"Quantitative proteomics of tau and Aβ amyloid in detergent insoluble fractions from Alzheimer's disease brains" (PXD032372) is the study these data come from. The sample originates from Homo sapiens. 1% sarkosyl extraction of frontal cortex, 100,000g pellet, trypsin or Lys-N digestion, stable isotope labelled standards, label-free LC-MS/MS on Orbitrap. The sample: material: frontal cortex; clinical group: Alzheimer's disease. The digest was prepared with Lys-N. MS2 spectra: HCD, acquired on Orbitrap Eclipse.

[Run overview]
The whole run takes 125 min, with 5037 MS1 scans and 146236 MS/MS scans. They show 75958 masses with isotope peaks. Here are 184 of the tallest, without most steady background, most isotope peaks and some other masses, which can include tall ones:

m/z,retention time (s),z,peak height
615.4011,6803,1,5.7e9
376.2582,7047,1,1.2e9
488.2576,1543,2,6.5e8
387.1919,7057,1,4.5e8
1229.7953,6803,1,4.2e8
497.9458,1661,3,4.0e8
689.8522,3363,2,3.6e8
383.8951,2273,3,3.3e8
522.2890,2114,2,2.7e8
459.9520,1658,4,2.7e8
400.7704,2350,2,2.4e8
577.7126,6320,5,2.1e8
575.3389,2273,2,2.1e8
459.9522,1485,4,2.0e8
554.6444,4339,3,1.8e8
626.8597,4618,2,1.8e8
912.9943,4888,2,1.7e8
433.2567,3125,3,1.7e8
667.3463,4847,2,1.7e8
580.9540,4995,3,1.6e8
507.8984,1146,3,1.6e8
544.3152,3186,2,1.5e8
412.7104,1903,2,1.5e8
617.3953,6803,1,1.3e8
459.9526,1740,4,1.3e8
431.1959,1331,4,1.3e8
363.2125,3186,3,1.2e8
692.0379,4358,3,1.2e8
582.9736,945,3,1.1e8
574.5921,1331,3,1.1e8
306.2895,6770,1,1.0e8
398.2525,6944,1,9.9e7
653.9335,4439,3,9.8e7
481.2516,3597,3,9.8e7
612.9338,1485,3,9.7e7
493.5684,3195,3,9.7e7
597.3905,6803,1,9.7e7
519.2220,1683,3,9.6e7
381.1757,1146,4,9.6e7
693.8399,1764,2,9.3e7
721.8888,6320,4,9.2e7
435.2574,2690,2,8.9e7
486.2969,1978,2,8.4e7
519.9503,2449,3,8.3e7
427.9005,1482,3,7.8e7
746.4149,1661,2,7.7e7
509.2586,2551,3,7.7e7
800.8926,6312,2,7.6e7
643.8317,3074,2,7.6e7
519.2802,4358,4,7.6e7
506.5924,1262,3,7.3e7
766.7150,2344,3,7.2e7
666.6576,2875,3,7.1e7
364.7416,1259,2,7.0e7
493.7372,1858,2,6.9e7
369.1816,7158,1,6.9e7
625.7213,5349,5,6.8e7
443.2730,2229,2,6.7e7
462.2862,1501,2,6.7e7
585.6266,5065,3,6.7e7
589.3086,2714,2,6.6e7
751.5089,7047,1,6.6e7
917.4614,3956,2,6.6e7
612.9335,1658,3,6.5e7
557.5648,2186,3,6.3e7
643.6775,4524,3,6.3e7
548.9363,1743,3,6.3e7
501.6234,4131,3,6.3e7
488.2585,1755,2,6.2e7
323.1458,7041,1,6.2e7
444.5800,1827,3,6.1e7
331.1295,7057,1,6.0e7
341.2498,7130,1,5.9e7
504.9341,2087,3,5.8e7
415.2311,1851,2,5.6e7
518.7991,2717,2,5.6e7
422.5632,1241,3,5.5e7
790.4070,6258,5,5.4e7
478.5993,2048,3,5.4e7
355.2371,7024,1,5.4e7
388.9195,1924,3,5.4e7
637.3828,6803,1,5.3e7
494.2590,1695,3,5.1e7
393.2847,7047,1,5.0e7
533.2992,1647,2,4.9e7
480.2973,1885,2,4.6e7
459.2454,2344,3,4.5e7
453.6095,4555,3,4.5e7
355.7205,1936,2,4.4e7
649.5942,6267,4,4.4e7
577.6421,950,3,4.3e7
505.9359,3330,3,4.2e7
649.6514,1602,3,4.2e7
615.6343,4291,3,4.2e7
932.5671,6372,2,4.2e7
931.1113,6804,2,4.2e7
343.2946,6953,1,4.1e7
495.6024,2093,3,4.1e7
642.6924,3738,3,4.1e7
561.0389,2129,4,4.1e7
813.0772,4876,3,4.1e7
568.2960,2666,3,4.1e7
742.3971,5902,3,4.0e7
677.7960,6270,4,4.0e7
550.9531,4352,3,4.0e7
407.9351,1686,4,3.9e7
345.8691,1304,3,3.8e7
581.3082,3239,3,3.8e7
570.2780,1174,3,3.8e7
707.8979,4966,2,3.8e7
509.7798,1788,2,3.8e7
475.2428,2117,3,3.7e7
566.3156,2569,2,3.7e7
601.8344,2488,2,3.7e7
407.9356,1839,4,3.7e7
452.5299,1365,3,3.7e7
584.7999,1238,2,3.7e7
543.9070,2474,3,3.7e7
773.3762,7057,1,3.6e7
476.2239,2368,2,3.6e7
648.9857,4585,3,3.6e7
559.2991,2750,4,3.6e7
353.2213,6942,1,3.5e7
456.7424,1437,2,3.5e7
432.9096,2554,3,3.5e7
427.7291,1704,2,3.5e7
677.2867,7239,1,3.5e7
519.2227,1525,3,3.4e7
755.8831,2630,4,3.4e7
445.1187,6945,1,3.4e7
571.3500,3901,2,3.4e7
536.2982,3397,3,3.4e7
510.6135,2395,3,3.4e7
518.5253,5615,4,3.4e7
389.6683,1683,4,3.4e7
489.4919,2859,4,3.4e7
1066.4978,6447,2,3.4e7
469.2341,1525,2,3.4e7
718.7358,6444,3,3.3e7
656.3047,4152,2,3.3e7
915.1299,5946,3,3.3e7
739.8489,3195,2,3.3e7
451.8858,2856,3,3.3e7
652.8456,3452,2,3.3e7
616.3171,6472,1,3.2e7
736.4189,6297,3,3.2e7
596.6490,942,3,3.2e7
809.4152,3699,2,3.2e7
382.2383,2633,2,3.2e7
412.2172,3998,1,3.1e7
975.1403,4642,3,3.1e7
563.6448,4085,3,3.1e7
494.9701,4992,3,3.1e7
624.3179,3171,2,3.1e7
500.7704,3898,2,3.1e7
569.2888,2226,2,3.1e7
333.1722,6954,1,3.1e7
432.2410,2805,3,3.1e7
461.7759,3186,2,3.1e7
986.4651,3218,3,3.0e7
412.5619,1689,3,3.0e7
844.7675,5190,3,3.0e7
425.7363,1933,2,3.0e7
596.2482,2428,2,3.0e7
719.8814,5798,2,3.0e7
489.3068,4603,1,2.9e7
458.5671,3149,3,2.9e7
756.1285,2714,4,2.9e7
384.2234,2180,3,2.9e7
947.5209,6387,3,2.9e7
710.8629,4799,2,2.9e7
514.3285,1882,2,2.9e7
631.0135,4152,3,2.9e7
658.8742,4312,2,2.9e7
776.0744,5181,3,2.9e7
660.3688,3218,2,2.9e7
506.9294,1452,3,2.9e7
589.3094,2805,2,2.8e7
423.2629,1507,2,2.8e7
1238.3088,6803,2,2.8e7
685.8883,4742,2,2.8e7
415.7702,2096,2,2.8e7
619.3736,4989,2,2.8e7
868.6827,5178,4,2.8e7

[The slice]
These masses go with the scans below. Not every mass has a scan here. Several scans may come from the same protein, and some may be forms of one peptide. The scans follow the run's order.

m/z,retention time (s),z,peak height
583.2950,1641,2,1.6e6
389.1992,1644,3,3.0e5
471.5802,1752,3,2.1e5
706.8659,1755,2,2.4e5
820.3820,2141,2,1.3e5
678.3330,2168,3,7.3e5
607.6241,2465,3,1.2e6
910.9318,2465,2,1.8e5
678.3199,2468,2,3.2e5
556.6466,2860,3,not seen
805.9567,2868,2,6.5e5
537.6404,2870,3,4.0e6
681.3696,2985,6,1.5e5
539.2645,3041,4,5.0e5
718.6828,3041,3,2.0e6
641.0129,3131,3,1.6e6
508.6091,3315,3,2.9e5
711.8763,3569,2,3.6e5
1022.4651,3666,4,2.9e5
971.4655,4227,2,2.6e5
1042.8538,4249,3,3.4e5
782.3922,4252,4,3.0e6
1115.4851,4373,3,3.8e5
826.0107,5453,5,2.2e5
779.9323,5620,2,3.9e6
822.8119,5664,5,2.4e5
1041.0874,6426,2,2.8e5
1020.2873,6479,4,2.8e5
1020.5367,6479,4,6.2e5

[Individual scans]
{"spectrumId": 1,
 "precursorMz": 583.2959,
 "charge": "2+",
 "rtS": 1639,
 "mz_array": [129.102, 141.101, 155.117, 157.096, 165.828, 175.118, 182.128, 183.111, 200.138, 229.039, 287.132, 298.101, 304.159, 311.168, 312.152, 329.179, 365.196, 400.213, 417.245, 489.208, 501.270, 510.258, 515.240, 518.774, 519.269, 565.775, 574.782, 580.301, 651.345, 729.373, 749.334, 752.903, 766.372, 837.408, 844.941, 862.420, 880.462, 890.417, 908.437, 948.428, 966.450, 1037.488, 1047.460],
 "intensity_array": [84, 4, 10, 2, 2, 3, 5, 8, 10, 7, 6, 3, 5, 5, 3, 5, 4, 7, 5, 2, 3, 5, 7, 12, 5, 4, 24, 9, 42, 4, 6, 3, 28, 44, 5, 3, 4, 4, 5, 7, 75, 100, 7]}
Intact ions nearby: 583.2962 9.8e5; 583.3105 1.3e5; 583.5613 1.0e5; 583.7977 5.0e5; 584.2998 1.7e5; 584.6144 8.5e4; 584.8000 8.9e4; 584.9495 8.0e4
Plausible peptides:
#1 KAEADAYIRE 0.99
Marked peaks: 182.13 (b2-H2O) | 183.11 (b2-NH3) | 200.14 (b2) | 287.13 (y2-NH3) | 304.16 (y2) | 311.17 (b3-H2O) | 312.15 (b3-NH3) | 329.18 (b3) | 400.21 (b4) | 417.25 (y3) | 515.24 (b5) | 574.78 (precursor-NH3^2+) | 580.30 (y4) | 651.35 (y5) | 749.33 (b7) | 766.37 (y6) | 837.41 (y7) | 862.42 (b8) | 948.43 (y8-H2O) | 966.45 (y8) | 1037.49 (y9)

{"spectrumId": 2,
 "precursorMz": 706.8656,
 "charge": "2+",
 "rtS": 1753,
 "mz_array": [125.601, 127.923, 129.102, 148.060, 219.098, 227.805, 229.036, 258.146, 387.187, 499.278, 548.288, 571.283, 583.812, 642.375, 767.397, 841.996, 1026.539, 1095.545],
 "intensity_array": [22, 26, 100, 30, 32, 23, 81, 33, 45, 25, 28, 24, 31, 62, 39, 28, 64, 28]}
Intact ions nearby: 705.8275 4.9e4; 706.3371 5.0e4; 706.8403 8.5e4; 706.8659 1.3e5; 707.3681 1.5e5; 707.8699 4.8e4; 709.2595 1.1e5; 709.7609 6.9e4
Plausible peptides:
#1 KEEPSPVKAEVAE 0.99
Marked peaks: 148.06 (y1) | 219.10 (y2) | 258.15 (b2) | 387.19 (b3) | 548.29 (b10^2+) | 571.28 (b5) | 767.40 (b7) | 1026.54 (y10)

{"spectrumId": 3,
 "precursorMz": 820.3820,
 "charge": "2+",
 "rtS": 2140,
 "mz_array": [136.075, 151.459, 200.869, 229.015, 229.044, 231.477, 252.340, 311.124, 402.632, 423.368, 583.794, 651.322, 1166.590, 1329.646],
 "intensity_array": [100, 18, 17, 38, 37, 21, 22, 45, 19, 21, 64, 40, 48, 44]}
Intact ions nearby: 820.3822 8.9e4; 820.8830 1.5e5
Plausible peptides:
#1 KTTRTSDVGGYYYE 0.60
Marked peaks: 136.08 (immonium Y) | 311.12 (y2) | 583.79 (b11^2+) | 1166.59 (b11) | 1329.65 (b12)

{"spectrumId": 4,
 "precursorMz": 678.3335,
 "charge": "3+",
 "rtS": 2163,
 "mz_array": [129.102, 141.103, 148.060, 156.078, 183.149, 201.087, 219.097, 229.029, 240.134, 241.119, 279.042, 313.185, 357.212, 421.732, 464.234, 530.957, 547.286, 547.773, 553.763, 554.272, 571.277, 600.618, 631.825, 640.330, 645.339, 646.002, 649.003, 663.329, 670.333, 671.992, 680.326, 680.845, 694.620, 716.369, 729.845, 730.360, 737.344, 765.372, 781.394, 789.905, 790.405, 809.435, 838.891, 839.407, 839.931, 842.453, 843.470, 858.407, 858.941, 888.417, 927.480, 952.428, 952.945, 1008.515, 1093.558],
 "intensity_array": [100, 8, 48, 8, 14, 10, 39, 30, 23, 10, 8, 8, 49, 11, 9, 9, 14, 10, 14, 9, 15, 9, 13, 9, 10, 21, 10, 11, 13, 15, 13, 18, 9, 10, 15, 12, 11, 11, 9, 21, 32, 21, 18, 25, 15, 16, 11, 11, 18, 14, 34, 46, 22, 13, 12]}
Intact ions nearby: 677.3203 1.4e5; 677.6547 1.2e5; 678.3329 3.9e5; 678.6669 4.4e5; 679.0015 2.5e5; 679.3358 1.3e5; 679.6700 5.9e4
Against scan 2, this peptide measures about 620.26 Da heavier. Recurring here: scan 2's y1 and y2. Shifted by that mass, divided by the ion's charge: that scan's b10^2+ to 858.41 (b15^2+ here).
Plausible peptides:
#1 KEVPSKEEPS(ph)PVKAEVAE 0.98
Marked peaks: 148.06 (y1) | 201.09 (y2-H2O) | 219.10 (y2) | 240.13 (b2-H2O) | 241.12 (b2-NH3) | 313.19 (PSK internal) | 357.21 (b3) | 421.73 (y8^2+) | 464.23 (b8^2+) | 547.29 (b10-H3PO4^2+) | 553.76 (y10^2+) | 645.34 (b12-H3PO4^2+) | 781.39 (b7-NH3) | 789.91 (y15-H3PO4^2+) | 790.41 (y15-H3PO4^2+ isotope) | 809.44 (b15-H3PO4^2+) | 838.89 (y15^2+) | 842.45 (y8) | 858.41 (b15^2+) | 888.42 (y16^2+) | 927.48 (b8) | 952.95 (y17^2+) | 1093.56 (b10-H3PO4)

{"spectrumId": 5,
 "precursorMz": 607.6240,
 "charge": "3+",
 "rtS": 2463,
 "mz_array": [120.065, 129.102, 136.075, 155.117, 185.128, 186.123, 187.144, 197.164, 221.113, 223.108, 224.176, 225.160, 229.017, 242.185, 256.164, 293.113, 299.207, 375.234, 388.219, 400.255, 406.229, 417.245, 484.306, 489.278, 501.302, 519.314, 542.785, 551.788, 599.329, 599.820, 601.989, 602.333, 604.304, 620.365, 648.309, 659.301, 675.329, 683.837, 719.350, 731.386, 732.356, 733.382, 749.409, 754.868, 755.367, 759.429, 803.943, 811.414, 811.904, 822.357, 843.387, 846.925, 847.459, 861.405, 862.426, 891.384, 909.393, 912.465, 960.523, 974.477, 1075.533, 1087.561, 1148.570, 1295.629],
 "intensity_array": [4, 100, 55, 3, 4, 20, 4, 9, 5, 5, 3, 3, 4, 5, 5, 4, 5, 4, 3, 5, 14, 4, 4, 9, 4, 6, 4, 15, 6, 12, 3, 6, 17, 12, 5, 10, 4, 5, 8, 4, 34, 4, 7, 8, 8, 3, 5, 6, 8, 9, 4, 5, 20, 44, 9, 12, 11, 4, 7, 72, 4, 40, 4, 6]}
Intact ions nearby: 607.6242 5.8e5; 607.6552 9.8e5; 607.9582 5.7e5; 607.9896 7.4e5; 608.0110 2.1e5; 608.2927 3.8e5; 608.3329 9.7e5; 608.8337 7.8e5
Plausible peptides:
#1 KSPSDSGYSYETIGKTT 0.99
Marked peaks: 120.07 (y1) | 136.08 (immonium Y) | 221.11 (y2) | 299.21 (IGK internal) | 388.22 (y4-H2O) | 400.26 (TIGK internal) | 406.23 (y4) | 501.30 (y5-H2O) | 519.31 (y5) | 620.37 (y6) | 659.30 (b7) | 731.39 (y7-H2O) | 749.41 (y7) | 822.36 (b8) | 891.38 (b9-H2O) | 909.39 (b9) | 912.47 (y8)
Probably co-isolated: KLLEGEEERL, charge 2, m/z 608.33; its peaks: 242.19 (b2) | 417.25 (y3) | 675.33 (y5) | 732.36 (y6) | 974.48 (y8) | 1087.56 (y9)

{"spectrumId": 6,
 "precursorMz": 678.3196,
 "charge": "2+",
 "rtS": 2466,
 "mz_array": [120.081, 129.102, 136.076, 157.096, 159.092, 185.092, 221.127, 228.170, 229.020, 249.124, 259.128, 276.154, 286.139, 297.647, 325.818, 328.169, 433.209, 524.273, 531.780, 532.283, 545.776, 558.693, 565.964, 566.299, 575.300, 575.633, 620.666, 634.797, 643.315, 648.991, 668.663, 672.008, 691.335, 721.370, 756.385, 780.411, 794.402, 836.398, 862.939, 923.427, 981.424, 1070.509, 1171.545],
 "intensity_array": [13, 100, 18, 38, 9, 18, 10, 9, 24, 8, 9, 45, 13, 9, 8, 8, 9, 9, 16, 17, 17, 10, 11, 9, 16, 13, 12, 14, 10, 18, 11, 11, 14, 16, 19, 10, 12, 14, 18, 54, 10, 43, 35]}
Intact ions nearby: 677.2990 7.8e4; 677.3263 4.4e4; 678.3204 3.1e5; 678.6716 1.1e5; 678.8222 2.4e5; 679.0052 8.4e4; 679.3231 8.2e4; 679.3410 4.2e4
Plausible peptides:
#1 SPTFSDSTSAVKE 0.99
Marked peaks: 120.08 (immonium F) | 157.10 (a2) | 185.09 (b2) | 221.13 (TF-CO internal) | 228.17 (VK internal) | 249.12 (TF internal) | 259.13 (y2-NH3) | 276.15 (y2) | 286.14 (b3) | 433.21 (b4) | 634.80 (y12^2+) | 721.37 (y7) | 836.40 (y8) | 923.43 (y9) | 981.42 (b10) | 1070.51 (y10) | 1171.55 (y11)

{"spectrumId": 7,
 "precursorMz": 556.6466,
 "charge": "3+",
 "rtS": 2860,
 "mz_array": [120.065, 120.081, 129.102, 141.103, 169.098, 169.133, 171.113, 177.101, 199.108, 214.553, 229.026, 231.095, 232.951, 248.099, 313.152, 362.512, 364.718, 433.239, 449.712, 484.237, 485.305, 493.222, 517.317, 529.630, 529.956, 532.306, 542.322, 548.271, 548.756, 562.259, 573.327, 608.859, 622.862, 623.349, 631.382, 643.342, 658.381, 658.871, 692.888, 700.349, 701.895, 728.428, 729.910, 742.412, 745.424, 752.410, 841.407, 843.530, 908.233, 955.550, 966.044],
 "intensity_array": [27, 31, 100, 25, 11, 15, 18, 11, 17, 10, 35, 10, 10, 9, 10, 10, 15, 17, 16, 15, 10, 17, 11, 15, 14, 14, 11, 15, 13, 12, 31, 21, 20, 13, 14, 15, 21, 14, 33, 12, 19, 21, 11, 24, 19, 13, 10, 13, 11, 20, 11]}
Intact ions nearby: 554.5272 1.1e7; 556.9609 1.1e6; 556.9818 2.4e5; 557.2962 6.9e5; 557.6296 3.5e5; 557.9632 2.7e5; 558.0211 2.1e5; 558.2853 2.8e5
Plausible peptides:
#1 KDLTGQVPTPVVK(cam)QT 0.75
Marked peaks: 120.07 (y1) | 231.10 (y2-NH3) | 364.72 (y6^2+) | 433.24 (y3) | 532.31 (y4) | 631.38 (y5) | 643.34 (b6) | 701.90 (b13-H2O^2+) | 728.43 (y6) | 742.41 (b7)

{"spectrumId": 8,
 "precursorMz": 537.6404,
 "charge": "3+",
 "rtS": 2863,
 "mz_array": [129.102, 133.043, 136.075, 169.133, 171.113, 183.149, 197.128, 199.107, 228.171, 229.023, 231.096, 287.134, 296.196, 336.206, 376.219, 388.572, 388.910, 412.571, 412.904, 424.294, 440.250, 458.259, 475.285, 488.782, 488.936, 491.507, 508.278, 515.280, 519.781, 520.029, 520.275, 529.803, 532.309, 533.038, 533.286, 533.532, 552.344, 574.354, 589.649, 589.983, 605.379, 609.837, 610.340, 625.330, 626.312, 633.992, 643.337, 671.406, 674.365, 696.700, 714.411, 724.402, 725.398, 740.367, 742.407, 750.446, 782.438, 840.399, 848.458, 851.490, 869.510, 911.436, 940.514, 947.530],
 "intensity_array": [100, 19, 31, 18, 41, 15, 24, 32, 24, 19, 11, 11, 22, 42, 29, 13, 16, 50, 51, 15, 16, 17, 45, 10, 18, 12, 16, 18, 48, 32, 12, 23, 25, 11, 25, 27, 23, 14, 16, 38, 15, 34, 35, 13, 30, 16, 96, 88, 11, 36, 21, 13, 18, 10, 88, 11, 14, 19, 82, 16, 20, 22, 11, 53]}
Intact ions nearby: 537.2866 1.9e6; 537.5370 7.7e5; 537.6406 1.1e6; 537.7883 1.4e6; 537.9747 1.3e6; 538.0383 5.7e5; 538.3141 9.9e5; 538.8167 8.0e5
Plausible peptides:
#1 KDLTGQVPTPVVKQT 0.99
Marked peaks: 231.10 (y2-NH3) | 287.13 (TGQ internal) | 296.20 (PVV internal) | 336.21 (y6^2+) | 376.22 (y3) | 440.25 (b4-H2O) | 458.26 (b4) | 475.29 (y4) | 515.28 (b5) | 574.35 (y5) | 609.84 (b12-NH3^2+) | 610.34 (b12-NH3^2+ isotope) | 625.33 (b6-H2O) | 626.31 (b6-NH3) | 643.34 (b6) | 671.41 (y6) | 714.41 (a7) | 724.40 (b7-H2O) | 742.41 (b7) | 851.49 (y8-H2O) | 869.51 (y8) | 940.51 (b9)

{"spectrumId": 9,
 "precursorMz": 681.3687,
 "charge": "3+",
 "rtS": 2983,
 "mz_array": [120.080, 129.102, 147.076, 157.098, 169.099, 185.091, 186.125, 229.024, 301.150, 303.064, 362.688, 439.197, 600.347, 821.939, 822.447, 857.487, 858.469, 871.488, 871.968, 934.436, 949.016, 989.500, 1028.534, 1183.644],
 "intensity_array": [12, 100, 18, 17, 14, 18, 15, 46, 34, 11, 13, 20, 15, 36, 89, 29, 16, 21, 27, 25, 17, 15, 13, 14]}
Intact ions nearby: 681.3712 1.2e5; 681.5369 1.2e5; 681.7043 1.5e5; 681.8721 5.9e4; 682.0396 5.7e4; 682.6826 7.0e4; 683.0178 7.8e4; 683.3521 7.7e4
Plausible peptides:
#1 KLFVSRHSARFSPEVPGQ 0.60
Marked peaks: 120.08 (immonium F) | 147.08 (y1) | 186.13 (b3-H2O^2+) | 301.15 (y3) | 821.94 (b14^2+) | 871.49 (b15^2+)

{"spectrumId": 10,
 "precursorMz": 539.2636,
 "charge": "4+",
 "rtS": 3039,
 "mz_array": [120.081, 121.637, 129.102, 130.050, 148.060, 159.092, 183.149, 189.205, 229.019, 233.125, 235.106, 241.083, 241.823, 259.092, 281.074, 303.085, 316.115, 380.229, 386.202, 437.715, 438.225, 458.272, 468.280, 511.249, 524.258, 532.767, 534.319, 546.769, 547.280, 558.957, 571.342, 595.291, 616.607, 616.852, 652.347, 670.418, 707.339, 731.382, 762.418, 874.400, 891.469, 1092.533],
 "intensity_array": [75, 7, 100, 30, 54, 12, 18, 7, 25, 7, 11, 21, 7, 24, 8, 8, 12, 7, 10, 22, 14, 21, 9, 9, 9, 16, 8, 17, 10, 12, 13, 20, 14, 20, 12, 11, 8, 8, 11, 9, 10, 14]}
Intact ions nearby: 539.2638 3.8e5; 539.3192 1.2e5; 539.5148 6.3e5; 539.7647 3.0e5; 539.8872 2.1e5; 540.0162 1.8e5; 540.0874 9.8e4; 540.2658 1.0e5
Plausible peptides:
#1 KQEGKSTDFAPIKEDFGQE 0.90
Marked peaks: 120.08 (b2-H2O^2+) | 130.05 (y1-H2O) | 148.06 (y1) | 259.09 (y2-NH3) | 316.12 (y3-NH3) | 386.20 (b3) | 437.72 (b8^2+) | 468.28 (PIKE internal) | 511.25 (b9^2+) | 546.77 (b10^2+) | 595.29 (b11^2+) | 1092.53 (b10)

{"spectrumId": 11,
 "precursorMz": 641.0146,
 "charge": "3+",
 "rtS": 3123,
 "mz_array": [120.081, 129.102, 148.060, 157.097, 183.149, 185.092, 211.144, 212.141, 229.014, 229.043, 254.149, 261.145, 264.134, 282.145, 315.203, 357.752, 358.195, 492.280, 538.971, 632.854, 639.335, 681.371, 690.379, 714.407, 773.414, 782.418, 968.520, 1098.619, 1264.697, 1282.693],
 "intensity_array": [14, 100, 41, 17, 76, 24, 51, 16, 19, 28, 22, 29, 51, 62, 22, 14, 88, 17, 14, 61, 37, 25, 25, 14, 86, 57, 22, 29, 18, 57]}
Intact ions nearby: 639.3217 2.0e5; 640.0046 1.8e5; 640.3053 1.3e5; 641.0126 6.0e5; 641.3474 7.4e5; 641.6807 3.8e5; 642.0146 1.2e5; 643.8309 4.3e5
Plausible peptides:
#1 KVSPSKSPSLSPSPPSPLE 0.90
Marked peaks: 148.06 (y1) | 157.10 (SP-CO internal) | 185.09 (SP internal) | 211.14 (b2-NH3) | 261.15 (y2) | 264.13 (PSP-H2O internal) | 282.15 (PSP internal) | 315.20 (b3) | 358.20 (y3) | 492.28 (PPSPL internal) | 632.85 (b13-H2O^2+) | 639.34 (y6) | 681.37 (b14-H2O^2+) | 690.38 (b14^2+) | 714.41 (b7) | 773.41 (b16-H2O^2+) | 782.42 (b16^2+) | 1098.62 (b11) | 1264.70 (b13-H2O) | 1282.69 (b13)

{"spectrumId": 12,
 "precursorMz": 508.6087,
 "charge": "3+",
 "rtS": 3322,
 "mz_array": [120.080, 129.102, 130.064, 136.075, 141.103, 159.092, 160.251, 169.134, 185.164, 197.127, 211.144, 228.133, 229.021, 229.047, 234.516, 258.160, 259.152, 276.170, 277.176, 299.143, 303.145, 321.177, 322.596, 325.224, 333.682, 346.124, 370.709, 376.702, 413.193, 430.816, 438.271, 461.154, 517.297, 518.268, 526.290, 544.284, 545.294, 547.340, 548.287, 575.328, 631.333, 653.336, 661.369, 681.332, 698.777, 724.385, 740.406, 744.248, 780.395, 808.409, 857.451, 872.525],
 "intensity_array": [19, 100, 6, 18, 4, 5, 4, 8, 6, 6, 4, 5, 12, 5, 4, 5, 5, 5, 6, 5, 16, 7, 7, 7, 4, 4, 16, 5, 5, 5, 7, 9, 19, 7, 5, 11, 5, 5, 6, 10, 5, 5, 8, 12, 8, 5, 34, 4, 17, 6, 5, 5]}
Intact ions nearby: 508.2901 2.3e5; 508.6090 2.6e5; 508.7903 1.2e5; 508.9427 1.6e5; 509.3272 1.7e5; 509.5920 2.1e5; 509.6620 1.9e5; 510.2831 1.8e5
Plausible peptides:
#1 KLEM(ox)YVLNPVKSS 0.99
Marked peaks: 136.08 (immonium Y) | 259.15 (y5^2+) | 321.18 (y3) | 325.22 (PVK internal) | 517.30 (y5) | 518.27 (b4) | 544.28 (b9-NH3^2+) | 631.33 (y6) | 653.34 (a5) | 681.33 (b5) | 780.40 (b6)

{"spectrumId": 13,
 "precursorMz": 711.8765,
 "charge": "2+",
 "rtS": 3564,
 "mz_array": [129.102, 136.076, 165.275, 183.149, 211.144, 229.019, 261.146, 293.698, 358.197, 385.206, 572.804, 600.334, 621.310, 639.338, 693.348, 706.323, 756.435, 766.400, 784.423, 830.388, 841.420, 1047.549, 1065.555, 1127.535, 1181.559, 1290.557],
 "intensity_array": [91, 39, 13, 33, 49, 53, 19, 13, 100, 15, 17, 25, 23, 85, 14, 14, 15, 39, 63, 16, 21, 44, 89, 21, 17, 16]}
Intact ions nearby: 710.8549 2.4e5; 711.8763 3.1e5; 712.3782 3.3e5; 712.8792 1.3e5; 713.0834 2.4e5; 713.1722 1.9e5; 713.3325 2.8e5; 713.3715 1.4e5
Relative to scan 11, this peptide measures about 498.28 Da lighter. Shared peaks include that scan's y2, y3 and y6. Moved by the same mass: scan 11's b11 to 600.33 (b6 here), b13 to 784.42 (b8 here).
Plausible peptides:
#1 KSPSLSPSPPSPLE 0.90
Marked peaks: 183.15 (PL-CO internal) | 211.14 (PL internal) | 261.15 (y2) | 358.20 (y3) | 385.21 (SPSL internal) | 572.80 (b12-H2O^2+) | 600.33 (b6) | 639.34 (y6) | 766.40 (b8-H2O) | 784.42 (b8) | 1047.55 (b11-H2O) | 1065.56 (b11)

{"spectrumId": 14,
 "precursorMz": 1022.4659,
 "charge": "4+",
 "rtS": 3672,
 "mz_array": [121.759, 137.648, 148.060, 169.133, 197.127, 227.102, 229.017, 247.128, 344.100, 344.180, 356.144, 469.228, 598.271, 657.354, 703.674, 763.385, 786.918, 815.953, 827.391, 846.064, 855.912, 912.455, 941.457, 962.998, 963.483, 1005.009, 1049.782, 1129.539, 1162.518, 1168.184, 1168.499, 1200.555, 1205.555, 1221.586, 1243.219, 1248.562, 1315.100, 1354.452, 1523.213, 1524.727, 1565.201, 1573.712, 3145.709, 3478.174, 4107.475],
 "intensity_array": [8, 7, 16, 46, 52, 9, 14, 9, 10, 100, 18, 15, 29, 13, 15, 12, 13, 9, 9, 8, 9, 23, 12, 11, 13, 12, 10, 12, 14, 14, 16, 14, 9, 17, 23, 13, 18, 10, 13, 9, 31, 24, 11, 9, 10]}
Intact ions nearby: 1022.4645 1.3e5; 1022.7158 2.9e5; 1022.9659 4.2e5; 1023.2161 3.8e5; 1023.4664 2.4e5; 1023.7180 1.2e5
Plausible peptides:
#1 KEREVTKGPAESPDEGITTTEGEGEC(cam)EQTPEELEPVE 0.90
Marked peaks: 148.06 (y1) | 169.13 (PV-CO internal) | 197.13 (PV internal) | 227.10 (PE internal) | 247.13 (y2) | 344.18 (y3) | 356.14 (PEE internal) | 469.23 (PEEL internal) | 598.27 (PEELE internal) | 827.39 (b15^2+) | 855.91 (b16^2+) | 912.46 (b17^2+) | 941.46 (y8) | 963.00 (b18^2+) | 1005.01 (b19-NH3^2+) | 1205.56 (b33^3+) | 1221.59 (b23^2+) | 1248.56 (b34^3+) | 1523.21 (b28^2+) | 1565.20 (b29-NH3^2+) | 1573.71 (b29^2+)

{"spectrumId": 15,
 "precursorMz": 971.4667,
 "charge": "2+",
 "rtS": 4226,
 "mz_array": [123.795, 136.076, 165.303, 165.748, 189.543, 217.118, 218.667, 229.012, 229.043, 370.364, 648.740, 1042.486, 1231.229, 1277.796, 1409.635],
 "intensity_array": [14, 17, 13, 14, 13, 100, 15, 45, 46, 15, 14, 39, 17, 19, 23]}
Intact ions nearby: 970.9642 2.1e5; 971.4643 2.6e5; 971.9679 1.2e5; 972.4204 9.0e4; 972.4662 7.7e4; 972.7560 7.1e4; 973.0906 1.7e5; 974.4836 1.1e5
Plausible peptides:
#1 KAAEAGGAEEQYGFLTTPT isolated at M+1 0.60
Marked peaks: 136.08 (immonium Y) | 217.12 (y2) | 1042.49 (b11) | 1409.64 (b14)

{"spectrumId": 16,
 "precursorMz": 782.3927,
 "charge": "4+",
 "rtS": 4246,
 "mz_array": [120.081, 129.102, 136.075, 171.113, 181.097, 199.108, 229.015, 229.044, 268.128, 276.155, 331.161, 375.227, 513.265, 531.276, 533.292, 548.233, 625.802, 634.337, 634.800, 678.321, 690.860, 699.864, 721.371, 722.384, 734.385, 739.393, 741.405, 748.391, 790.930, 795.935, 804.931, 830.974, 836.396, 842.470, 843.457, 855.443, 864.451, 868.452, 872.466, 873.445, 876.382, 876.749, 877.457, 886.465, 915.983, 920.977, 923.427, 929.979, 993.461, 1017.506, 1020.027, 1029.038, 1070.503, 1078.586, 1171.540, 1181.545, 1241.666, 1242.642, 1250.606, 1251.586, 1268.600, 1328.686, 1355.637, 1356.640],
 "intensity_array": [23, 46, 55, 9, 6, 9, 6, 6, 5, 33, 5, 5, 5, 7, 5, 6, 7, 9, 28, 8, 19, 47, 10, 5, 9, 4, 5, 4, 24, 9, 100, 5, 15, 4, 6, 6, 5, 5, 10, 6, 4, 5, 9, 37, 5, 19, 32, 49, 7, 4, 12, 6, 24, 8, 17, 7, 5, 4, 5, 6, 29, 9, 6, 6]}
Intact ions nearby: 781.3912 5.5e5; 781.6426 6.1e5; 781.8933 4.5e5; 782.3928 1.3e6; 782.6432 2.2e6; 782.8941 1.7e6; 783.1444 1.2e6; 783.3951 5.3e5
Against scan 6, the neutral mass is about 1770.92 Da heavier. The peaks in common include that scan's y2, y7, y8, y9, y10, y11 and y12^2+.
Plausible peptides:
#1 KSDISPLTPRESSPLYSPTFSDSTSAVKE 0.99
Marked peaks: 120.08 (immonium F) | 136.08 (immonium Y) | 171.11 (AV internal) | 199.11 (b2-NH3) | 276.16 (y2) | 331.16 (b3) | 375.23 (y3) | 513.27 (b5-H2O) | 531.28 (b5) | 533.29 (y5) | 548.23 (PTFSD internal) | 625.80 (y12-H2O^2+) | 634.34 (y6) | 634.80 (y12^2+) | 678.32 (y13^2+) | 690.86 (b13-H2O^2+) | 699.86 (b13^2+) | 721.37 (y7) | 739.39 (b14-H2O^2+) | 741.41 (b7) | 748.39 (b14^2+) | 795.94 (b15-H2O^2+) | 804.93 (b15^2+) | 836.40 (y8) | 842.47 (b8) | 877.46 (b16-H2O^2+) | 886.47 (b16^2+) | 920.98 (b17-H2O^2+) | 923.43 (y9) | 929.98 (b17^2+) | 1020.03 (b19-H2O^2+) | 1029.04 (b19^2+) | 1070.50 (y10) | 1078.59 (b10-NH3) | 1171.54 (y11) | 1250.61 (y12-H2O) | 1251.59 (y12-NH3) | 1268.60 (y12) | 1355.64 (y13) | 1356.64 (y13 isotope)

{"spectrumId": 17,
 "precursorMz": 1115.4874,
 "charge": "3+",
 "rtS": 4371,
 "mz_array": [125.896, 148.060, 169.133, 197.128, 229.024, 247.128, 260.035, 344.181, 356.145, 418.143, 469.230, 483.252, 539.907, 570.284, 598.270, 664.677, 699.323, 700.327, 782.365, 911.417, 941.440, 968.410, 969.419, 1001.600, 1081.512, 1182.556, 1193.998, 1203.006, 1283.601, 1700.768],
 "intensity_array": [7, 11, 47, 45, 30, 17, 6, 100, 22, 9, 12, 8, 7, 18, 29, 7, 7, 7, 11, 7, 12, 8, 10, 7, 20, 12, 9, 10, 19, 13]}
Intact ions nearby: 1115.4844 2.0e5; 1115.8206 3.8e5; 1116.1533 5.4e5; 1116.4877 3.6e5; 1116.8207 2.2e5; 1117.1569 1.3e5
Relative to scan 14, this peptide measures about 742.39 Da lighter. Shared peaks include that scan's y1, y2, y3 and y8.
Plausible peptides:
#1 KGPAESPDEGITTTEGEGEC(cam)EQTPEELEPVE 0.90
Marked peaks: 148.06 (y1) | 169.13 (PV-CO internal) | 197.13 (PV internal) | 247.13 (y2) | 344.18 (y3) | 356.15 (PEE internal) | 469.23 (PEEL internal) | 483.25 (b5) | 570.28 (b6) | 598.27 (PEELE internal) | 782.37 (b8) | 911.42 (b9) | 941.44 (y8) | 1081.51 (b11) | 1182.56 (b12) | 1194.00 (b23-NH3^2+) | 1283.60 (b13)

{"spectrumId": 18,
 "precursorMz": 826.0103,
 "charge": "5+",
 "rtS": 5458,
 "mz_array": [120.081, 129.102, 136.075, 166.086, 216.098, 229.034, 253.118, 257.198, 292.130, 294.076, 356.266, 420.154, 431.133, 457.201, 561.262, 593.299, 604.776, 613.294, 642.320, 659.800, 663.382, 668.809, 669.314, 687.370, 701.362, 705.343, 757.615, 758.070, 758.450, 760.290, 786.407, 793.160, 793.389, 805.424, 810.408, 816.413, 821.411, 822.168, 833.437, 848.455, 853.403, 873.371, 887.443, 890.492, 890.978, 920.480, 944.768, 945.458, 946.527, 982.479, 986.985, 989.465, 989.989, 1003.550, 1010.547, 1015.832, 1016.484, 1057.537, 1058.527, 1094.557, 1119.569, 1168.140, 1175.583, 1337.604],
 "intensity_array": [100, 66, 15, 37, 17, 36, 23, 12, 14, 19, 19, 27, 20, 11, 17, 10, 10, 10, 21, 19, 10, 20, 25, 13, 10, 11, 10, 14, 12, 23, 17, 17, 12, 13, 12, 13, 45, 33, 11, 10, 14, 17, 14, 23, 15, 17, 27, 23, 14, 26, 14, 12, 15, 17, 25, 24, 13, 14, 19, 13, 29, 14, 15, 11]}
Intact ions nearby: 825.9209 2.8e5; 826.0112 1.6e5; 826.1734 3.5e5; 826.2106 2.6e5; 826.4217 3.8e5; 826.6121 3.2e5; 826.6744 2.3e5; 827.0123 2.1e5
Plausible peptides:
#1 KKTDDVEAM(ox)SSQPALALDERKLGDVSPTQIDVSQFGSF 0.90
Marked peaks: 120.08 (immonium F) | 129.10 (b2^2+) | 166.09 (y1) | 253.12 (y2) | 257.20 (b2) | 292.13 (y3-H2O) | 457.20 (y4) | 561.26 (b10^2+) | 604.78 (b11^2+) | 659.80 (b12-H2O^2+) | 668.81 (b12^2+) | 669.31 (b12^2+ isotope) | 687.37 (b6) | 816.41 (b7) | 887.44 (b8) | 1016.48 (b9-H2O)

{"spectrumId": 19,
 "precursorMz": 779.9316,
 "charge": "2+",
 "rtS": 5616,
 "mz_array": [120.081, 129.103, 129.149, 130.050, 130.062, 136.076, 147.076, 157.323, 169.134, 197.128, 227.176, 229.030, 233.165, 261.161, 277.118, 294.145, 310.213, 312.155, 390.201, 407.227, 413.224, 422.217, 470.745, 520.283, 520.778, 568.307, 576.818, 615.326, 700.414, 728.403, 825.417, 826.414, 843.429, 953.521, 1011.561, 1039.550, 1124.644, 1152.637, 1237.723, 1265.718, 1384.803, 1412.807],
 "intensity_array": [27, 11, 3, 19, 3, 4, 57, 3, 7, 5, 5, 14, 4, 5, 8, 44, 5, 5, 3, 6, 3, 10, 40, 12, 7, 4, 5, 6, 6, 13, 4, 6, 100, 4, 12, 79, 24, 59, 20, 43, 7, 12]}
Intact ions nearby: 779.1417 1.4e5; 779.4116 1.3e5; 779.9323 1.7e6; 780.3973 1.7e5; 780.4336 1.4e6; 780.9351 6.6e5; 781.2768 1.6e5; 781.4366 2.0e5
Plausible peptides:
#1 RSVGNTIDPVILFQ 0.99
Marked peaks: 120.08 (immonium F) | 130.05 (y1-NH3) | 147.08 (y1) | 169.13 (PV-CO internal) | 197.13 (PV internal) | 227.18 (IL internal) | 233.17 (LF-CO internal) | 261.16 (LF internal) | 277.12 (y2-NH3) | 294.15 (y2) | 310.21 (PVI internal) | 312.16 (DPV internal) | 390.20 (y3-NH3) | 407.23 (y3) | 422.22 (b8^2+) | 470.75 (b9^2+) | 520.28 (b10^2+) | 568.31 (b11-NH3^2+) | 576.82 (b11^2+) | 615.33 (b6) | 700.41 (a7) | 728.40 (b7) | 825.42 (b8-H2O) | 826.41 (b8-NH3) | 843.43 (b8) | 1011.56 (a10) | 1039.55 (b10) | 1124.64 (a11) | 1152.64 (b11) | 1237.72 (a12) | 1265.72 (b12)

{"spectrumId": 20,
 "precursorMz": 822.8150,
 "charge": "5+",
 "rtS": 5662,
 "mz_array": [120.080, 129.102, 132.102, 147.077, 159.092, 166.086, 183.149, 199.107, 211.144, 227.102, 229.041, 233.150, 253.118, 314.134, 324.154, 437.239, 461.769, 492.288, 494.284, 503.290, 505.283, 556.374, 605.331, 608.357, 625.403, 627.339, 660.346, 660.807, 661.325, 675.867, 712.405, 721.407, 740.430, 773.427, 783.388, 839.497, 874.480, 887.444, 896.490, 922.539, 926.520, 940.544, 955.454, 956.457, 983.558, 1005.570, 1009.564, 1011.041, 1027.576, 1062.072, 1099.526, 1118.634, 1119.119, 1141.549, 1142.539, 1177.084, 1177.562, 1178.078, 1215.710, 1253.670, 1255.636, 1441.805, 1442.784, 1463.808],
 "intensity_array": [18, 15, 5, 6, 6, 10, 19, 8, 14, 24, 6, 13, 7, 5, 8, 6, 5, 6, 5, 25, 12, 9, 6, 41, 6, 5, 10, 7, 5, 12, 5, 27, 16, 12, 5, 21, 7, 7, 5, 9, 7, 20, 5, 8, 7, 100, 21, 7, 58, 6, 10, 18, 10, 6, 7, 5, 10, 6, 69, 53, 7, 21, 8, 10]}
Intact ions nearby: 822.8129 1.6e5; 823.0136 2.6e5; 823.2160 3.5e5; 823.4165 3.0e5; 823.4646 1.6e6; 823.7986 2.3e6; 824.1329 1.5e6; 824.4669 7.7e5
Relative to scan 18, this peptide measures about 15.98 Da lighter. Recurring here: that scan's b2^2+, b8, y1 and y2. Shifted by that mass, divided by the ion's charge: scan 18's b12^2+ to 660.81.
Plausible peptides:
#1 KKTDDVEAMSSQPALALDERKLGDVSPTQIDVSQFGSF 0.60
Marked peaks: 120.08 (immonium F) | 129.10 (b2^2+) | 166.09 (y1) | 253.12 (y2) | 660.81 (b12^2+) | 887.44 (b8)
Probably co-isolated: KIAAAGLDVTSPEPLPTNHPLLTL, charge 3, m/z 823.46; its peaks: 132.10 (y1) | 233.15 (y2) | 625.40 (b7) | 740.43 (b8) | 839.50 (b9) | 940.54 (b10) | 1005.57 (y9) | 1027.58 (b11) | 1215.71 (y11) | 1253.67 (b13) | 1441.81 (y13) | 1463.81 (b15)

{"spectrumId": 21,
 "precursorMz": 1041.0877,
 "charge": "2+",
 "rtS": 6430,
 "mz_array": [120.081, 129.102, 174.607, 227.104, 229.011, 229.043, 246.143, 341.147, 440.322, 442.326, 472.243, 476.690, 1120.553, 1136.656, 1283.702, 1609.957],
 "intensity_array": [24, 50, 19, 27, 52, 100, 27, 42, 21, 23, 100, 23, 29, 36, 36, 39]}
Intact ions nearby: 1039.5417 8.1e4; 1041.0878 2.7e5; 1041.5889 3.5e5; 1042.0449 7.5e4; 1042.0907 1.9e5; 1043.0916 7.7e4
Plausible peptides:
#1 KNLISPDLGVVFLNVPENL 0.60
Marked peaks: 120.08 (immonium F) | 246.14 (y2) | 341.15 (PEN internal) | 472.24 (y4) | 1136.66 (b11) | 1609.96 (b15)

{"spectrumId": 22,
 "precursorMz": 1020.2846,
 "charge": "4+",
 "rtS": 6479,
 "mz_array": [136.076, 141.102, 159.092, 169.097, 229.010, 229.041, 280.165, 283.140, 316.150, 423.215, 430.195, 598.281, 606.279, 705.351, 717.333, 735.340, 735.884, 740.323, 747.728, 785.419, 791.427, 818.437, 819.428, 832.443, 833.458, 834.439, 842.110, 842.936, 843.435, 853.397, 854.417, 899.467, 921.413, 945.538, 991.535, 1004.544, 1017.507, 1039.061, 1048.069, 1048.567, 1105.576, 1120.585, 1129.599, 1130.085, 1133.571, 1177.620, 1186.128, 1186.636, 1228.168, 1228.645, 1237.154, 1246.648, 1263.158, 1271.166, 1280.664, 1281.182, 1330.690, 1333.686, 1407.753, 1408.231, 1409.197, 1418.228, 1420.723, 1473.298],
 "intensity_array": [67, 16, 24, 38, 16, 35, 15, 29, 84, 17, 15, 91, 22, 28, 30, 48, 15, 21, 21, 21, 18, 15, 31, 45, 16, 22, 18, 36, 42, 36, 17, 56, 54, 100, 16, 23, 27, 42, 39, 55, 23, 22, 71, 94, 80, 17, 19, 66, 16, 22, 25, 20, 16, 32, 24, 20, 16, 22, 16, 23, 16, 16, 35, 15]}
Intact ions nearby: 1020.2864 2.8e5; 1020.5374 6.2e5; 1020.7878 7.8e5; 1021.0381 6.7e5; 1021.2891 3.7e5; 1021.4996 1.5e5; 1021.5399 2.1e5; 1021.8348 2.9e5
Plausible peptides:
#1 KDKAEFILPNGQEVDLPISYLTSVSSLIVWHPANPAE 0.99
Marked peaks: 136.08 (immonium Y) | 141.10 (PA-CO internal) | 159.09 (immonium W) | 169.10 (PA internal) | 283.14 (PAN internal) | 316.15 (y3) | 423.22 (VWH internal) | 430.20 (y4) | 598.28 (y6) | 717.33 (y7-H2O) | 735.34 (y7) | 735.88 (b13^2+) | 785.42 (b14^2+) | 832.44 (b7) | 842.94 (b15^2+) | 843.44 (b15^2+ isotope) | 899.47 (b16^2+) | 921.41 (y8) | 945.54 (b8) | 1004.54 (b18^2+) | 1039.06 (b19-H2O^2+) | 1048.07 (b19^2+) | 1048.57 (b19^2+ isotope) | 1120.59 (b20-H2O^2+) | 1129.60 (b20^2+) | 1133.57 (y10) | 1177.62 (b21-NH3^2+) | 1186.13 (b21^2+) | 1228.65 (y11-H2O) | 1246.65 (y11) | 1271.17 (b23-H2O^2+) | 1333.69 (y12) | 1407.75 (b26-H2O^2+) | 1408.23 (b26-NH3^2+) | 1420.72 (y13) | 1473.30 (b27^2+)

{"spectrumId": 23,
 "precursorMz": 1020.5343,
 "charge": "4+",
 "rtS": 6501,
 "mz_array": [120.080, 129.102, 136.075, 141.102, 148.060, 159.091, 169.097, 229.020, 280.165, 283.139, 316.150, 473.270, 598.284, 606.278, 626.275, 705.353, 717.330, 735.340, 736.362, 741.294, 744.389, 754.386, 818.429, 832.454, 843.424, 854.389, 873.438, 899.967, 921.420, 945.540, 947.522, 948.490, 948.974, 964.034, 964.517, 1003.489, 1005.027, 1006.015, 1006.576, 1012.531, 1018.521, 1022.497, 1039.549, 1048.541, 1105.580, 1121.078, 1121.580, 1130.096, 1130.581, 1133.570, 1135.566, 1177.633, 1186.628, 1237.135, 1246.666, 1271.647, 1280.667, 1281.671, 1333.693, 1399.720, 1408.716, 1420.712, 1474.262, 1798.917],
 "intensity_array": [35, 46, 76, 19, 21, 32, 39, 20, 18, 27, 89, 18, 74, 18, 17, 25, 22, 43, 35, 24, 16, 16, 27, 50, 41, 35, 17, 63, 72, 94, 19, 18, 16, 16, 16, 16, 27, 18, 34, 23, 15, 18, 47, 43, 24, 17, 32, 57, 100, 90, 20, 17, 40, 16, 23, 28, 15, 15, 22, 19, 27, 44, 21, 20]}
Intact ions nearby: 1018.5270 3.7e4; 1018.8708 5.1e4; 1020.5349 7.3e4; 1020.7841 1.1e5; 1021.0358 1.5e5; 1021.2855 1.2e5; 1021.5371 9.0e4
Against scan 22, this peptide measures about 1.00 Da heavier. Recurring here: scan 22's y3, y6, y7, y8, y10, y11, y12 and y13. Moved by the same mass, divided by the ion's charge: that scan's b15^2+ to 843.42, b16^2+ to 899.97, b18^2+ to 1005.03, b20^2+ to 1130.10, b21^2+ to 1186.63.
Plausible peptides:
#1 KDKAEFILPN(deam)GQEVDLPISYLTSVSSLIVWHPANPAE 0.85
#2 KDKAEFILPNGQ(deam)EVDLPISYLTSVSSLIVWHPANPAE 0.05
Too few site-determining ions to place the modification firmly.
Marked peaks for the leading candidate: 120.08 (immonium F) | 136.08 (immonium Y) | 141.10 (PA-CO internal) | 148.06 (y1) | 159.09 (immonium W) | 169.10 (PA internal) | 283.14 (PAN internal) | 316.15 (y3) | 473.27 (b8^2+) | 598.28 (y6) | 626.28 (PN(deam)GQEV internal) | 717.33 (y7-H2O) | 735.34 (y7) | 736.36 (b13^2+) | 832.45 (b7) | 843.42 (b15^2+) | 899.97 (b16^2+) | 921.42 (y8) | 945.54 (b8) | 948.49 (b17^2+) | 1005.03 (b18^2+) | 1039.55 (b19-H2O^2+) | 1048.54 (b19^2+) | 1121.08 (b20-H2O^2+) | 1121.58 (b20-NH3^2+) | 1130.10 (b20^2+) | 1133.57 (y10) | 1177.63 (b21-H2O^2+) | 1186.63 (b21^2+) | 1237.14 (b22^2+) | 1246.67 (y11) | 1271.65 (b23-H2O^2+) | 1280.67 (b23^2+) | 1333.69 (y12) | 1408.72 (b26-NH3^2+) | 1420.71 (y13) | 1798.92 (b16)

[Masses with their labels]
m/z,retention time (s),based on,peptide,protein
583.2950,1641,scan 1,KAEADAYIRE,MAP1B
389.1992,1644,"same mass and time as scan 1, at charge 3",KAEADAYIRE,MAP1B
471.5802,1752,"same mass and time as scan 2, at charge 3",KEEPSPVKAEVAE,MAP1B
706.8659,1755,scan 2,KEEPSPVKAEVAE,MAP1B
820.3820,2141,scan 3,KTTRTSDVGGYYYE (uncertain),"MAP1B, if the peptide is right"
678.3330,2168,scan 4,KEVPSKEEPS(ph)PVKAEVAE,MAP1B
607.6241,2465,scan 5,KSPSDSGYSYETIGKTT,MAP1B
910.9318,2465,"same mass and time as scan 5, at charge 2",KSPSDSGYSYETIGKTT,MAP1B
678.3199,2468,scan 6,SPTFSDSTSAVKE,MAP1B
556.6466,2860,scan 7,KDLTGQVPTPVVK(cam)QT (uncertain),"MAP1B, if the peptide is right"
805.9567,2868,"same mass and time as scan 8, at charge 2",KDLTGQVPTPVVKQT,MAP1B
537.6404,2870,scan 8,KDLTGQVPTPVVKQT,MAP1B
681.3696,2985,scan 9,KLFVSRHSARFSPEVPGQ (uncertain),"MAP1B, if the peptide is right"
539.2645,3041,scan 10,KQEGKSTDFAPIKEDFGQE,MAP1B
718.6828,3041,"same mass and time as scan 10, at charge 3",KQEGKSTDFAPIKEDFGQE,MAP1B
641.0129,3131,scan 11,KVSPSKSPSLSPSPPSPLE,MAP1B
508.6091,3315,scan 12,KLEM(ox)YVLNPVKSS,MAP1B
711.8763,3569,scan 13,KSPSLSPSPPSPLE,MAP1B
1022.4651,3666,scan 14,KEREVTKGPAESPDEGITTTEGEGEC(cam)EQTPEELEPVE,MAP1B
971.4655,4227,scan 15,KAAEAGGAEEQYGFLTTPT isolated at M+1 (uncertain),"MAP1B, if the peptide is right"
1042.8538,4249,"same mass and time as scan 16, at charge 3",KSDISPLTPRESSPLYSPTFSDSTSAVKE,MAP1B
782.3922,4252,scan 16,KSDISPLTPRESSPLYSPTFSDSTSAVKE,MAP1B
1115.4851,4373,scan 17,KGPAESPDEGITTTEGEGEC(cam)EQTPEELEPVE,MAP1B
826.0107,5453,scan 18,KKTDDVEAM(ox)SSQPALALDERKLGDVSPTQIDVSQFGSF,MAP1B
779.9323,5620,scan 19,RSVGNTIDPVILFQ,MAP1B
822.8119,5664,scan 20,KKTDDVEAMSSQPALALDERKLGDVSPTQIDVSQFGSF (uncertain),"MAP1B, if the peptide is right"
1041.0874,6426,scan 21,KNLISPDLGVVFLNVPENL (uncertain),"MAP1B, if the peptide is right"
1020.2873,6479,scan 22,KDKAEFILPNGQEVDLPISYLTSVSSLIVWHPANPAE,MAP1B
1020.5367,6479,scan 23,KDKAEFILPN(deam)GQEVDLPISYLTSVSSLIVWHPANPAE (site uncertain),MAP1B

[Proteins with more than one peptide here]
- Scans 1, 2, 4, 5, 6, 8, 10, 11, 12, 13, 14, 16, 17, 18, 19, 22 and 23: 16 peptides of Microtubule-associated protein 1B (MAP1B, P46821). These scans cover residues 400-413, 419-431, 446-482, 519-533, 605-622, 880-916, 979-988, 1250-1268, 1457-1513, 1781-1809 and 1914-1930 of its 2468 residues. Scans 3, 7, 9, 15, 20 and 21 may belong here too.